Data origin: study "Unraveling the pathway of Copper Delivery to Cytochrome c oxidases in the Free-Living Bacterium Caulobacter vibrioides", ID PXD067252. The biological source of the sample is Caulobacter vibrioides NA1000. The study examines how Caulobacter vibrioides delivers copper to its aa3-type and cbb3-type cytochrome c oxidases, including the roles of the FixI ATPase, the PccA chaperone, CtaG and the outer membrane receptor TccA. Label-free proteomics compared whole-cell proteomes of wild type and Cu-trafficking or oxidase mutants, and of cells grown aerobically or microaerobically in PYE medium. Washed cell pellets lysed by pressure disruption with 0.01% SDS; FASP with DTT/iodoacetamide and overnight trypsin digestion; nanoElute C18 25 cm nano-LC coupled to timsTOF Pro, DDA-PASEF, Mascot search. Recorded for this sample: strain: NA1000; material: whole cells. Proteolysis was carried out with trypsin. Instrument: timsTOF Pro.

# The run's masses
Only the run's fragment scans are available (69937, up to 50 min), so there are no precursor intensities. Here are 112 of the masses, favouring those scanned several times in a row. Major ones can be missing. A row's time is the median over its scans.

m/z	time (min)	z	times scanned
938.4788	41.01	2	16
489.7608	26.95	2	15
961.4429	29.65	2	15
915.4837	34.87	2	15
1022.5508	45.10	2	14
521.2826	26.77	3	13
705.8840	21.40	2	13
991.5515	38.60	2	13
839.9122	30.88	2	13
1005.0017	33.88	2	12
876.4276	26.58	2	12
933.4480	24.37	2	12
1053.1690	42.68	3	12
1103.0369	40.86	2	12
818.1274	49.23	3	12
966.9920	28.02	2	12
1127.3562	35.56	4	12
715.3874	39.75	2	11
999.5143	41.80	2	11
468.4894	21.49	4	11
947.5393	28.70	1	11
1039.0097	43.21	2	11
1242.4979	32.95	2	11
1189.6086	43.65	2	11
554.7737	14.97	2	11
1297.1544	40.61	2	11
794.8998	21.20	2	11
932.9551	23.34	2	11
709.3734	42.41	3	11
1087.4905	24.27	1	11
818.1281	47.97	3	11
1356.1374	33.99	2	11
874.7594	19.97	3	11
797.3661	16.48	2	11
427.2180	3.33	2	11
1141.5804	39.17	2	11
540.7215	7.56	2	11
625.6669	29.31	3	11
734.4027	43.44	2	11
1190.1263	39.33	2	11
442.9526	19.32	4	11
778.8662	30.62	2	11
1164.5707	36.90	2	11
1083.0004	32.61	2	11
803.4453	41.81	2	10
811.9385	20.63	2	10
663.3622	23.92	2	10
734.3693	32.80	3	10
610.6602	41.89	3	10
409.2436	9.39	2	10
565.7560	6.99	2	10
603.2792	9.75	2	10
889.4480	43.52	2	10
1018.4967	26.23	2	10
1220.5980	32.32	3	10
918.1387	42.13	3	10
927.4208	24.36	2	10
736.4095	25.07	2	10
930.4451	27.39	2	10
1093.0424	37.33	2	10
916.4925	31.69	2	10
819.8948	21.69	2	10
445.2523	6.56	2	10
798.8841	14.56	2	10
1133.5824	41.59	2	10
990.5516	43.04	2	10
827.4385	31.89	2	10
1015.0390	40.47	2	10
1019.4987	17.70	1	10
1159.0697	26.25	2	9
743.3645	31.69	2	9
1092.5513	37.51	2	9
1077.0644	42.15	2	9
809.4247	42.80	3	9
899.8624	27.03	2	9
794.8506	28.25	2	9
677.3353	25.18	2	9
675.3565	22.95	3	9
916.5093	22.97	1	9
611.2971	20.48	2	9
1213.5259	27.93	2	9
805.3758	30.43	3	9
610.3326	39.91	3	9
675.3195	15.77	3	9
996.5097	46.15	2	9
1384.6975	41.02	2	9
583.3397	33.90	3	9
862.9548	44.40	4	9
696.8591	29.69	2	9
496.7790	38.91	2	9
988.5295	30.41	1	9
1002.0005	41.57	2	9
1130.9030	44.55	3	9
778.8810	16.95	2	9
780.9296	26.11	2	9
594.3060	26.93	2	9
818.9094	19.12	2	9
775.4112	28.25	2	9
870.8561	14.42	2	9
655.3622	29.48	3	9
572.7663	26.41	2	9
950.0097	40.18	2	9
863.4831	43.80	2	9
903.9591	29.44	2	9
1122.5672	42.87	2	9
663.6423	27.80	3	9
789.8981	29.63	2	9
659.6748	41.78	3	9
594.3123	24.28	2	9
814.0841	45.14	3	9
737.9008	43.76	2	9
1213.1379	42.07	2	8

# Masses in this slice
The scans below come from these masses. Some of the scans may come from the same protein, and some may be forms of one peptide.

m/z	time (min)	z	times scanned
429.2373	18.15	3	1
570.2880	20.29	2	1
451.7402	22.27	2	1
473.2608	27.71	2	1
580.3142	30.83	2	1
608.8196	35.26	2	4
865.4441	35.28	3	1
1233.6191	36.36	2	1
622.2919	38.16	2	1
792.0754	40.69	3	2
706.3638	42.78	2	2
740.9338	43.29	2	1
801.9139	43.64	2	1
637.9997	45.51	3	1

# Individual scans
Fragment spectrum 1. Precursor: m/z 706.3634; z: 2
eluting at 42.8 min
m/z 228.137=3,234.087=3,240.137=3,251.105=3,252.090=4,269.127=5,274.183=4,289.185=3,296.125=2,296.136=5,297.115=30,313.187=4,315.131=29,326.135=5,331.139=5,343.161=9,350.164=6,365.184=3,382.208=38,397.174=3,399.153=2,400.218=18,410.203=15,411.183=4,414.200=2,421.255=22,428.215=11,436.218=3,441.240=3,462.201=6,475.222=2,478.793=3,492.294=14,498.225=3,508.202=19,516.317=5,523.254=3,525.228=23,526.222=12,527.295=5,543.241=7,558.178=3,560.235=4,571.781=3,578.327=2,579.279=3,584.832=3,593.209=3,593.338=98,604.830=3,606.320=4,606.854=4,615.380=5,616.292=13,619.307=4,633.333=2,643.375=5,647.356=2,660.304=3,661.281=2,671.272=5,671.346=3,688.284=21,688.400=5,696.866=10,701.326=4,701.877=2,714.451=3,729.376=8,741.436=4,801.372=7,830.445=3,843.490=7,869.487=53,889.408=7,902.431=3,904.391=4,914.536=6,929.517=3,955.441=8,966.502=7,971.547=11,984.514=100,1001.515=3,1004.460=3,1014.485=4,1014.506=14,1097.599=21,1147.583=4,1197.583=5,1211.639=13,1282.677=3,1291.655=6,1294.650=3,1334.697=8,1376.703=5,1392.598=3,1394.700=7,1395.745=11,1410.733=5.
Interpreted peaks: none
Putative peptide: unassigned
Several fragments fit a peptide of similar m/z: QANIDYLTAFVR, 2+, precursor 705.87. Ions: 421.255 is y3, 492.294 is y4, 593.338 is y5, 869.487 is y7, 984.514 is y8, 1097.599 is y9, 1211.639 is y10, 1282.677 is y11

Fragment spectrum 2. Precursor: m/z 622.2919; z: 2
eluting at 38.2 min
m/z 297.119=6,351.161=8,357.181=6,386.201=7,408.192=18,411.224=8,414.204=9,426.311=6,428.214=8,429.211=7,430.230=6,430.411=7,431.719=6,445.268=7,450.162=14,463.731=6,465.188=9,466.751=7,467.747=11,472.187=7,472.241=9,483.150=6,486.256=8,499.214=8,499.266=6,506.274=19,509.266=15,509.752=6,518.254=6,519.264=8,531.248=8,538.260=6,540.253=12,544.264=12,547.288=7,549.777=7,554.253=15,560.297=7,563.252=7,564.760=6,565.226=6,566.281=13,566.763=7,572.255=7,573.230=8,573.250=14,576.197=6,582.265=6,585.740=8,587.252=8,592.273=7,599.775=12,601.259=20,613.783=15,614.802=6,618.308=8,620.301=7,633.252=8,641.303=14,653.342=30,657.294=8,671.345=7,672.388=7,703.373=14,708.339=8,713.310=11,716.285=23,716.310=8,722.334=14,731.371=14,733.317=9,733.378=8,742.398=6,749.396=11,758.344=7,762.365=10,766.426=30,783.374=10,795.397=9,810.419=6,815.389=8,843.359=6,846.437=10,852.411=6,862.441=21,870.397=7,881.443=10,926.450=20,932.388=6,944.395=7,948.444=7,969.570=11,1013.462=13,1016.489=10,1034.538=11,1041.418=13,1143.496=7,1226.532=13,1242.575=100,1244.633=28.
Interpreted peaks: 766.426 is y6, 653.342 is y5, 926.450 is y7, 506.274 is y4, 613.783 is p-NH3^2, 749.396 is y6-NH3, 573.230 is b5-H2O, 463.731 is y7^2
Putative peptide: SETC[Carbamidomethyl]LFMLSR
Reliability: 0.90
Protein: Methyltransferase (CCNA_00558, A0A0H3C502)

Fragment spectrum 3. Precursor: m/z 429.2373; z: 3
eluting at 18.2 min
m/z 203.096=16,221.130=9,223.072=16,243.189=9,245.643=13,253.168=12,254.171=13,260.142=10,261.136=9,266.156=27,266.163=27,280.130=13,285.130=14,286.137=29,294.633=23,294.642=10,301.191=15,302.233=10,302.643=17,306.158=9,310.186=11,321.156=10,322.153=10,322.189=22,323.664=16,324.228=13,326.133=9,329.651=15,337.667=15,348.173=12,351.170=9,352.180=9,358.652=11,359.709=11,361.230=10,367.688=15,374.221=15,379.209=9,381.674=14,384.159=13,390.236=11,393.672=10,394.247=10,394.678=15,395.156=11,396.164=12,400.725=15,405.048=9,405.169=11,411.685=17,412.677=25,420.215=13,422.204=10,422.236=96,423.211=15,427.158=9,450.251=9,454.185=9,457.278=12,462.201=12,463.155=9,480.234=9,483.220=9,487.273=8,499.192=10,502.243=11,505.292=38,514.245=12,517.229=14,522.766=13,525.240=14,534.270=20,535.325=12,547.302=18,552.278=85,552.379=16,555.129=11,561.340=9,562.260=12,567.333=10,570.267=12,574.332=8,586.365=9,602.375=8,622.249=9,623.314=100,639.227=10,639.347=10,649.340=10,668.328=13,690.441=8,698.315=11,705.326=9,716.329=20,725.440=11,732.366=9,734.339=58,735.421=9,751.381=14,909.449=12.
Interpreted peaks: 623.314 is y5, 552.278 is y4, 734.339 is y6-NH3, 322.189 is y2, 534.270 is y4-H2O, 547.302 is b10-H2O^2, 751.381 is y6, 522.766 is y9^2, 514.245 is y9-NH3^2, 535.325 is b5, 361.230 is b3-H2O
Putative peptide: LKHGVQAETFR
Reliability: 0.98
Protein: Methylenetetrahydrofolate--tRNA-(uracil-5-)-methyltransferase TrmFO (trmFO, Q9A566)

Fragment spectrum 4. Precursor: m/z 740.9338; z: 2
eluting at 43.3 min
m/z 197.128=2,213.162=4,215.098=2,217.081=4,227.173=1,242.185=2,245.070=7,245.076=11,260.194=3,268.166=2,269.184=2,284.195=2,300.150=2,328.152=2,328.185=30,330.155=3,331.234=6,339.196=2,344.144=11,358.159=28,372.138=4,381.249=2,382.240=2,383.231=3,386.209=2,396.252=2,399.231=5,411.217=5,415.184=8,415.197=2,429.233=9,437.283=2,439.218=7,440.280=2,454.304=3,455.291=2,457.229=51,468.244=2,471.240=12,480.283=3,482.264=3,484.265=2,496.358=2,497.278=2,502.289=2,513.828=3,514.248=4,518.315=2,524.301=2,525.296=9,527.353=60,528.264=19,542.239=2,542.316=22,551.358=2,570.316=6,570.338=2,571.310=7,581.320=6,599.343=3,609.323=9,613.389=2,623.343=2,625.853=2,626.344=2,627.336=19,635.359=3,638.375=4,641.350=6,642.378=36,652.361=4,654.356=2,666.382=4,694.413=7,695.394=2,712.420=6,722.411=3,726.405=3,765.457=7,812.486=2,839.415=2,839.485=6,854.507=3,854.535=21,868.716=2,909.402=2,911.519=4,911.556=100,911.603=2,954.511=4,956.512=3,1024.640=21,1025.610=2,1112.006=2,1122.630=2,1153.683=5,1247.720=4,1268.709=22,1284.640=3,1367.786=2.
Interpreted peaks: 911.556 is y9, 527.353 is y5, 457.229 is b4, 642.378 is y6, 328.185 is b3, 358.159 is internal DEL, 1268.709 is y12, 542.316 is a5, 854.535 is y8, 1024.640 is y10, 627.336 is b6, 245.076 is internal DE, 344.144 is internal VDE, 609.323 is b6-H2O, 429.233 is a4, 415.184 is internal DELG, 439.218 is b4-H2O, 570.316 is b5, 331.234 is y3, 839.485 is b8, 1153.683 is y11, 213.162 is b2, 217.081 is internal DE-CO, 954.511 is b9, 260.194 is y2, 722.411 is b7-H2O, 599.343 is a6, 1367.786 is y13, 197.128 is internal PV, 381.249 is internal PVAL, 242.185 is y2-H2O, 268.166 is internal PVA, 626.344 is y12-NH3^2, 284.195 is internal LGL, 625.853 is y12-H2O^2
Putative peptide: LVDELGLVDPVALK
Reliability: 0.99
Protein: S-adenosylmethionine-dependent methyltransferase related protein (flmE, A0A0H3CB26)

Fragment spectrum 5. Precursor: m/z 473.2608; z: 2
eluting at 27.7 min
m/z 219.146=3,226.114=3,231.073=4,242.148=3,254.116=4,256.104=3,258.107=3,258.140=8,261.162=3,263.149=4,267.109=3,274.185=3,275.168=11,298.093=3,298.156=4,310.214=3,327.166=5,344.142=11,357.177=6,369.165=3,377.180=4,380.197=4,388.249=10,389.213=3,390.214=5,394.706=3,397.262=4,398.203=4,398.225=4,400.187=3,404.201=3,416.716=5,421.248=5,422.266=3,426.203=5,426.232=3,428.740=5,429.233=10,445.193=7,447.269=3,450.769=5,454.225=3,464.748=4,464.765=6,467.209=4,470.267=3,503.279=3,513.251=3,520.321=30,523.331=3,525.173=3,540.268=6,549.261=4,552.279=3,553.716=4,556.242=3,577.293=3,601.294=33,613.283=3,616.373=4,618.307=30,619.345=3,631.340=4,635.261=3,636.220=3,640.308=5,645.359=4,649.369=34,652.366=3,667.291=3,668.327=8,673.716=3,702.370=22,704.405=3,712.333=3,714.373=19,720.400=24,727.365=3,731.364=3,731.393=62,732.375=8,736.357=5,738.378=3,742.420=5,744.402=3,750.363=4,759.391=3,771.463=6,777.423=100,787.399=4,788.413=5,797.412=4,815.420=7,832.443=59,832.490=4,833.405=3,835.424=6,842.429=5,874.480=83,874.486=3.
Interpreted peaks: 777.423 is y7, 874.480 is y8, 649.369 is y5, 601.294 is internal PGAEVF, 520.321 is y4, 720.400 is y6, 429.233 is y8-NH3^2, 357.177 is internal GAEV, 421.248 is y3, 426.203 is b5, 428.740 is y8-H2O^2, 631.340 is y5-H2O, 464.748 is p-NH3^2, 398.203 is a5, 258.107 is internal GAE, 454.225 is internal PGAEV, 226.114 is b3, 274.185 is y2, 389.213 is y7^2
Putative peptide: APGAEVFVR
Reliability: 0.99
Protein: S-adenosylmethionine-dependent methyltransferase related protein (flmE, A0A0H3CB26)

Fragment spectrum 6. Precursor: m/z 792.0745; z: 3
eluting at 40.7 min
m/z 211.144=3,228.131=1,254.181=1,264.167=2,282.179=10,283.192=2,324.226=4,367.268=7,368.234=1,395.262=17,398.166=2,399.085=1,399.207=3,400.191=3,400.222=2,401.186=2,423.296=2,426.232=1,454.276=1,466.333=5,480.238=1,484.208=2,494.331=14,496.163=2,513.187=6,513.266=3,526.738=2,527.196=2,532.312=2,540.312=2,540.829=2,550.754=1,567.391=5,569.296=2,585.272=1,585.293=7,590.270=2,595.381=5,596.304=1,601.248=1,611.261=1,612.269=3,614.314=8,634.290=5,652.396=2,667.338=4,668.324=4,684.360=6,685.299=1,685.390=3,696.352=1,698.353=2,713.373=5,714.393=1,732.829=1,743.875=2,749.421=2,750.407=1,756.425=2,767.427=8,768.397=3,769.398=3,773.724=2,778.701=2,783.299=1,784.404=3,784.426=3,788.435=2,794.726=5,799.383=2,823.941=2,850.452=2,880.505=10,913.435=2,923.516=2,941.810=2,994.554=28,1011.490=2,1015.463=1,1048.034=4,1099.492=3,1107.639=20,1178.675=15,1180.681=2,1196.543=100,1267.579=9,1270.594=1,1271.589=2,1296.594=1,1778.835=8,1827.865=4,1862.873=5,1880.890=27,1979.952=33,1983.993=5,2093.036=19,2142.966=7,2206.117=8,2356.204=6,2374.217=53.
Interpreted peaks: 1196.543 is y10, 2374.217 is p, 1979.952 is y18, 994.554 is b10, 1880.890 is y17, 1107.639 is b11, 2093.036 is y19, 395.262 is b4, 1178.675 is b12, 494.331 is b5, 282.179 is b3, 880.505 is b9, 1267.579 is y11, 767.427 is b8, 2206.117 is y20, 585.293 is y4, 367.268 is a4, 684.360 is y5, 595.381 is b6, 634.290 is y11^2, 1862.873 is y17-H2O, 324.226 is internal PLI, 667.338 is y5-NH3, 211.144 is internal PL, 1099.492 is y9, 768.397 is y21^3, 400.191 is y6^2, 399.207 is y3, 590.270 is y10-NH3^2, 398.166 is internal PGEN, 423.296 is internal PLIV, 799.383 is y6, 652.396 is b7, 913.435 is y7, 264.167 is b3-H2O, 698.353 is y19^3, 749.421 is b8-H2O, 254.181 is a3
Putative peptide: APLIVTGDLNIAPGENDVWSHR
Reliability: 0.98
Protein: Exodeoxyribonuclease III (CCNA_03821, A0A0H3CG43)

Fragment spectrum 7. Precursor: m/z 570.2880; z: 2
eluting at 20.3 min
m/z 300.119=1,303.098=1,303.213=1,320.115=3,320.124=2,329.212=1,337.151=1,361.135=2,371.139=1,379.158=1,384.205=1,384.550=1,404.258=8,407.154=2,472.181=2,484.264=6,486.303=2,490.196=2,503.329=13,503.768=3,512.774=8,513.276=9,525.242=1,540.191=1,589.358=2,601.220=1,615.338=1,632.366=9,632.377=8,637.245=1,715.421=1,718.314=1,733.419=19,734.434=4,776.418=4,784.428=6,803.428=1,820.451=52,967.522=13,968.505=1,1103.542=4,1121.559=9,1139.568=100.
Interpreted peaks: 1139.568 is p, 820.451 is y7, 733.419 is y6, 967.522 is y8, 503.329 is y4, 513.276 is y9^2+i, 512.774 is y9^2, 632.377 is y5, 404.258 is y3, 484.264 is y8^2, 503.768 is y9-H2O^2, 320.124 is b3, 407.154 is b4, 490.196 is b5-H2O, 486.303 is y4-NH3, 803.428 is y7-NH3, 637.245 is b6, 379.158 is a4, 303.213 is y2
Putative peptide: DGFSTEVTKR
Reliability: 0.99
Protein: Methylenetetrahydrofolate--tRNA-(uracil-5-)-methyltransferase TrmFO (trmFO, Q9A566)

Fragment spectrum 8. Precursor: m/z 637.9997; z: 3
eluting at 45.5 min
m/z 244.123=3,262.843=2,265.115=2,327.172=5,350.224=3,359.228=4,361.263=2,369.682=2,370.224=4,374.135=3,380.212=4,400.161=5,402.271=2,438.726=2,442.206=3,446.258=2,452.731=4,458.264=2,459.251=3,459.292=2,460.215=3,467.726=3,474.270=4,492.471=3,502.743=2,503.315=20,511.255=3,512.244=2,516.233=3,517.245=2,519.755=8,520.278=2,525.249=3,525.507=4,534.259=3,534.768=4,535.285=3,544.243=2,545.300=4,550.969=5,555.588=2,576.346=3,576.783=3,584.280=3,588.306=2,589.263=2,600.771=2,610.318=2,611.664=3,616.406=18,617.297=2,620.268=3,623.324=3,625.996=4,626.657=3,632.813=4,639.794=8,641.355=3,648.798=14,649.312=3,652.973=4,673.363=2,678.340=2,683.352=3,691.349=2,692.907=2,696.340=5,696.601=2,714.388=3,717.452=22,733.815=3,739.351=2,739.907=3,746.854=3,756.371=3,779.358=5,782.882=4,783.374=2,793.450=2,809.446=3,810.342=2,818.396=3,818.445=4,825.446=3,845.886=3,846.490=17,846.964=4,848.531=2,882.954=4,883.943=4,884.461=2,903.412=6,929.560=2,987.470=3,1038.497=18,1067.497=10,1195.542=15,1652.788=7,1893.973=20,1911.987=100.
Interpreted peaks: 1911.987 is p, 717.452 is y7, 503.315 is y5, 616.406 is y6, 846.490 is y8, 1195.542 is b9, 648.798 is b10^2, 639.794 is b10-H2O^2, 1652.788 is b14, 400.161 is b3, 696.340 is b11-H2O^2, 782.882 is b13-NH3^2, 359.228 is y7^2, 882.954 is y15^2, 350.224 is y7-H2O^2, 825.446 is y14^2, 756.371 is b6, 525.249 is b8-NH3^2, 746.854 is b12-H2O^2, 623.324 is b5-H2O, 818.396 is b14-NH3^2, 402.271 is y4, 589.263 is b9-H2O^2, 369.682 is b6-H2O^2, 739.351 is b6-NH3
Putative peptide: FDHKLDFYETLTAALK
Reliability: 0.99
Protein: Exodeoxyribonuclease III (CCNA_03821, A0A0H3CG43)

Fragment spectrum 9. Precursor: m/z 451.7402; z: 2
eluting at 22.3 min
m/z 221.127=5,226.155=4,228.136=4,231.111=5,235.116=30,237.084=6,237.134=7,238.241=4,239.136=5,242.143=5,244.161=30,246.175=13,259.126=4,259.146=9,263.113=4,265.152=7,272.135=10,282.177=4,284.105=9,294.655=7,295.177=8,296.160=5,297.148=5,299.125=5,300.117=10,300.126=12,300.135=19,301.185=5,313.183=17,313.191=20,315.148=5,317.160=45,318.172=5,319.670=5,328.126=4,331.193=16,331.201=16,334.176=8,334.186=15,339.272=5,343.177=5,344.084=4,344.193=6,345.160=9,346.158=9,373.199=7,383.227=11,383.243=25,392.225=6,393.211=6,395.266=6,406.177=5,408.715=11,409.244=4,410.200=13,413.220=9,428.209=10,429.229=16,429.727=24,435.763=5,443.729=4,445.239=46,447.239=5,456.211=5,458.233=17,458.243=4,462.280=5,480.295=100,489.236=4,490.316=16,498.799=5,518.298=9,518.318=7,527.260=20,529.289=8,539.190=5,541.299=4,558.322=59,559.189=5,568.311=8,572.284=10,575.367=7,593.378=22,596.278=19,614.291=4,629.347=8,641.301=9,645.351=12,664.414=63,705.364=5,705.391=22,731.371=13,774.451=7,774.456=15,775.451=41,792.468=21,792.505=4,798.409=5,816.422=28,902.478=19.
Interpreted peaks: 558.322 is y5, 445.239 is y4, 317.160 is a3, 705.391 is y6, 313.191 is y3-H2O, 902.478 is p, 331.201 is y3, 428.209 is y4-NH3, 572.284 is b5, 641.301 is b6-H2O, 345.160 is b3, 344.193 is y6-H2O^2, 328.126 is b3-NH3, 541.299 is y5-NH3, 226.155 is y2-H2O, 458.243 is b4
Putative peptide: NT[Dehydrated]FINSPK
Reliability: 0.90
Protein: Methylenetetrahydrofolate--tRNA-(uracil-5-)-methyltransferase TrmFO (trmFO, Q9A566)

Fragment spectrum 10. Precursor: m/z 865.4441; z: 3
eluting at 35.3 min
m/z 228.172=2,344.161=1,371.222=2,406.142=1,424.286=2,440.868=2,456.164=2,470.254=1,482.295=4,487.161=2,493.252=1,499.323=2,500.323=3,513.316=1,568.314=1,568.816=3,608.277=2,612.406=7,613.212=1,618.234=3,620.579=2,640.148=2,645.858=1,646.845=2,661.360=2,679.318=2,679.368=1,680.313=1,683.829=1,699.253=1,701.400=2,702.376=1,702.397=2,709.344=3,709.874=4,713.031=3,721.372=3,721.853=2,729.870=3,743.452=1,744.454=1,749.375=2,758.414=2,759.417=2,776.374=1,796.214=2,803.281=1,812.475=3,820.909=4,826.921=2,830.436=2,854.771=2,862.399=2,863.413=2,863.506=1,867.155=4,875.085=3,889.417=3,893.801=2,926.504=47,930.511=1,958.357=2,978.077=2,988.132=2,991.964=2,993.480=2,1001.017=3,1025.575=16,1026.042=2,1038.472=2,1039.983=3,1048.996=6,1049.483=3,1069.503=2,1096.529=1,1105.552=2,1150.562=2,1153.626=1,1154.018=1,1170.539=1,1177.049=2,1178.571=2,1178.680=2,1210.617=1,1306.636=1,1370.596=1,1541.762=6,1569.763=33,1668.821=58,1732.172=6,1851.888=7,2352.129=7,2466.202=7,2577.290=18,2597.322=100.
Interpreted peaks: 1668.821 is b15, 926.504 is y10, 1569.763 is b14, 1025.575 is y11, 2466.202 is y24, 612.406 is b6, 1851.888 is y18, 1541.762 is a14, 709.874 is y14^2, 482.295 is b5-NH3, 1039.983 is y20-NH3^2, 812.475 is b8-H2O, 568.816 is y12-NH3^2, 991.964 is y19^2, 499.323 is b5, 758.414 is y8, 701.400 is y7, 743.452 is b7, 1153.626 is y12, 776.374 is b14-H2O^2, 1210.617 is b24^2, 645.858 is y13^2, 1096.529 is y21-NH3^2, 493.252 is internal QHQV, 568.314 is y12-H2O^2
Putative peptide: KLGSLIMSC[Carbamidomethyl]ADQHQVPAGGALAVDR
Reliability: 0.99
Protein: Methylenetetrahydrofolate--tRNA-(uracil-5-)-methyltransferase TrmFO (trmFO, Q9A566)

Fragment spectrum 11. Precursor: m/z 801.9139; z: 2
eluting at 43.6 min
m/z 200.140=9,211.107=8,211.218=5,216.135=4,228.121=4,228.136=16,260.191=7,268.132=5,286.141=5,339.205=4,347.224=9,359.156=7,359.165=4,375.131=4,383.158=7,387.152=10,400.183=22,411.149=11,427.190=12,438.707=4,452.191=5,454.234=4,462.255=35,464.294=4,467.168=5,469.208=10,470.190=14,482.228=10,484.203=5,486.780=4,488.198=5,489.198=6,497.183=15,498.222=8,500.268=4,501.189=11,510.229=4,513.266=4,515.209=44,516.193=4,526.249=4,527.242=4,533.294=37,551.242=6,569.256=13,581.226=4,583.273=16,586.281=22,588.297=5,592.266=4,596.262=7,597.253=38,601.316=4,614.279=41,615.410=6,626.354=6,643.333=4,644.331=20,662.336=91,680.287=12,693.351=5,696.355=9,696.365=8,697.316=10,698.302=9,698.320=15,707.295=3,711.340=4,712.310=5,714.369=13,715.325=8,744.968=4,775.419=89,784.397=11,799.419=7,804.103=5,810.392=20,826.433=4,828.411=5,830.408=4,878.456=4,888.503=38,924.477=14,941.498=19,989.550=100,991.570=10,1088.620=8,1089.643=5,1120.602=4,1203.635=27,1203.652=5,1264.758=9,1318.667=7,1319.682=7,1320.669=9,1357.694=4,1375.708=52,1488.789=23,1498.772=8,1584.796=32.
Interpreted peaks: 989.550 is y9, 662.336 is y6, 775.419 is y7, 1375.708 is y13, 515.209 is b5, 614.279 is b6, 888.503 is y8, 597.253 is b6-NH3, 533.294 is y5, 462.255 is y4, 1488.789 is y14, 400.183 is b4, 586.281 is a6, 810.392 is b8-H2O, 644.331 is y6-H2O, 941.498 is b9, 228.136 is b2, 924.477 is b9-NH3, 697.316 is b7-H2O, 387.152 is internal GDDV, 200.140 is a2, 347.224 is y3, 698.302 is b7-NH3, 1088.620 is y10, 211.107 is b2-NH3, 715.325 is b7, 383.158 is b4-NH3, 596.262 is b6-H2O, 1318.667 is y12, 828.411 is b8, 268.132 is b3-NH3, 286.141 is internal LGD, 1203.652 is y11, 1357.694 is y13-H2O, 216.135 is y2-H2O
Putative peptide: NLGDDVTLIEADLSK
Reliability: 0.99
Protein: S-adenosylmethionine-dependent methyltransferase related protein (flmE, A0A0H3CB26)

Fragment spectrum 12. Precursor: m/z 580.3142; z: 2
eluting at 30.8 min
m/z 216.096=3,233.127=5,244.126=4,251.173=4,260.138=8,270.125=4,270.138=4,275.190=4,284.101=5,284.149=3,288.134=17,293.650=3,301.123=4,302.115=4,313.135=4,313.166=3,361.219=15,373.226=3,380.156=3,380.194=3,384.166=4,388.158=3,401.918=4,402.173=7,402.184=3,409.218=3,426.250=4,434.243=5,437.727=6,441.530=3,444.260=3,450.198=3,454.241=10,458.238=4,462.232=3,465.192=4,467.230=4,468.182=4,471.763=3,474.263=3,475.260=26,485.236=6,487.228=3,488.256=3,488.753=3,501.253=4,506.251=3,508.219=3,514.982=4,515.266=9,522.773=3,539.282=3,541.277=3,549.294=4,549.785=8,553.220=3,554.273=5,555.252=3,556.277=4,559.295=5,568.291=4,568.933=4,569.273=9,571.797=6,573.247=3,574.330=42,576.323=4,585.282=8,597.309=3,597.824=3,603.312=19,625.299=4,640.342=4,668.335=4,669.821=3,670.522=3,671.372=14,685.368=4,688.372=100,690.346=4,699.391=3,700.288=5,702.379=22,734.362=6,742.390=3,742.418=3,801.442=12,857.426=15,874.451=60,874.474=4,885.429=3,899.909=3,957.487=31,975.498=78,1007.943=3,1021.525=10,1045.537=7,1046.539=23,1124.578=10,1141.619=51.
Interpreted peaks: 688.372 is y6, 975.498 is y8, 874.451 is y7, 574.330 is y5, 957.487 is y8-H2O, 475.260 is y4, 1046.539 is y9, 288.134 is internal TW, 857.426 is y7-NH3, 361.219 is y3, 454.241 is b4-H2O, 569.273 is b5-NH3, 260.138 is internal TW-CO, 571.797 is p-NH3^2, 437.727 is y7^2, 270.125 is internal TW-H2O, 668.335 is b6-NH3, 685.368 is b6, 568.291 is b5-H2O, 458.238 is y4-NH3, 488.753 is y8^2+i, 488.256 is y8^2
Putative peptide: IATWNVNSVR
Reliability: 0.99
Protein: Exodeoxyribonuclease III (CCNA_03821, A0A0H3CG43)

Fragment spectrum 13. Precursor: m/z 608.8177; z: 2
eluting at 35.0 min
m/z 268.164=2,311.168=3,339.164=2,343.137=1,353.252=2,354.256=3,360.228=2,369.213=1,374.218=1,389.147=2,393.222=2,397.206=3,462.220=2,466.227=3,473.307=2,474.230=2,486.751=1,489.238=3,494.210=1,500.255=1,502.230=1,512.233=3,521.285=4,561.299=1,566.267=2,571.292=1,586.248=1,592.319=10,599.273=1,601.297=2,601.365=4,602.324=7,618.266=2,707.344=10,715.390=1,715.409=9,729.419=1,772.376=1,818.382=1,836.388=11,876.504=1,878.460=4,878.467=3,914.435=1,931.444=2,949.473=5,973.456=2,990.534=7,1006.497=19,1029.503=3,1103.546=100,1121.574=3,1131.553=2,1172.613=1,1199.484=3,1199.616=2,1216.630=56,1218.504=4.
Interpreted peaks: 1103.546 is y10, 1216.630 is p, 1006.497 is y9, 836.388 is y7, 592.319 is y5, 707.344 is y6, 949.473 is y8, 521.285 is y4, 397.206 is internal PGLE, 512.233 is internal PGLED, 393.222 is y3, 268.164 is b3, 818.382 is y7-H2O
Putative peptide: IPGLEDAQFAR
Reliability: 0.99
Protein: Methylenetetrahydrofolate--tRNA-(uracil-5-)-methyltransferase TrmFO (trmFO, Q9A566)

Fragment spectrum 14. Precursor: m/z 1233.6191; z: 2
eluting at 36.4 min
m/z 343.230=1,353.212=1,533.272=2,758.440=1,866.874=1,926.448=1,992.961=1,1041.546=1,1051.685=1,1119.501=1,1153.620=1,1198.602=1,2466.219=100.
Interpreted peaks: 2466.219 is p, 926.448 is y18^2, 353.212 is b4-H2O, 1153.620 is y12
Putative peptide: LGSLIMSC[Carbamidomethyl]ADQHQVPAGGALAVDR
Reliability: 0.60
Protein: Methylenetetrahydrofolate--tRNA-(uracil-5-)-methyltransferase TrmFO (trmFO, Q9A566), if the peptide is right

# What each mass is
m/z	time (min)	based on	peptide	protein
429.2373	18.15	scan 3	LKHGVQAETFR	trmFO
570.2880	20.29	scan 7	DGFSTEVTKR	trmFO
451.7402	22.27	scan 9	NT[Dehydrated]FINSPK	trmFO
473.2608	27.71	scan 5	APGAEVFVR	flmE
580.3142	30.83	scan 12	IATWNVNSVR	Exodeoxyribonuclease III (A0A0H3CG43)
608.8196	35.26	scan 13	IPGLEDAQFAR	trmFO
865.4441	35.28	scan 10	KLGSLIMSC[Carbamidomethyl]ADQHQVPAGGALAVDR	trmFO
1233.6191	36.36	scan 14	LGSLIMSC[Carbamidomethyl]ADQHQVPAGGALAVDR (uncertain)	trmFO, if the peptide is right
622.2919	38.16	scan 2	SETC[Carbamidomethyl]LFMLSR	Methyltransferase (A0A0H3C502)
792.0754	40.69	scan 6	APLIVTGDLNIAPGENDVWSHR	Exodeoxyribonuclease III (A0A0H3CG43)
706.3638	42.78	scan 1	unknown	-
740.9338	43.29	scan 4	LVDELGLVDPVALK	flmE
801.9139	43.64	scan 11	NLGDDVTLIEADLSK	flmE
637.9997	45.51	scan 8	FDHKLDFYETLTAALK	Exodeoxyribonuclease III (A0A0H3CG43)

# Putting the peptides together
- Scans 3, 7, 9, 10 and 13: 5 peptides of Methylenetetrahydrofolate--tRNA-(uracil-5-)-methyltransferase TrmFO (trmFO, Q9A566). These scans cover residues 85-119, 308-318, 320-330 and 337-344 of its 474 residues. Scan 14 may belong here too.
- Scans 4, 5 and 11: 3 peptides of S-adenosylmethionine-dependent methyltransferase related protein (flmE, A0A0H3CB26). These scans cover residues 70-84, 123-131 and 177-190 of its 215 residues.
- Scans 6, 8 and 12: 3 peptides of Exodeoxyribonuclease III (CCNA_03821, A0A0H3CG43). These scans cover residues 5-14, 122-137 and 143-164 of its 268 residues.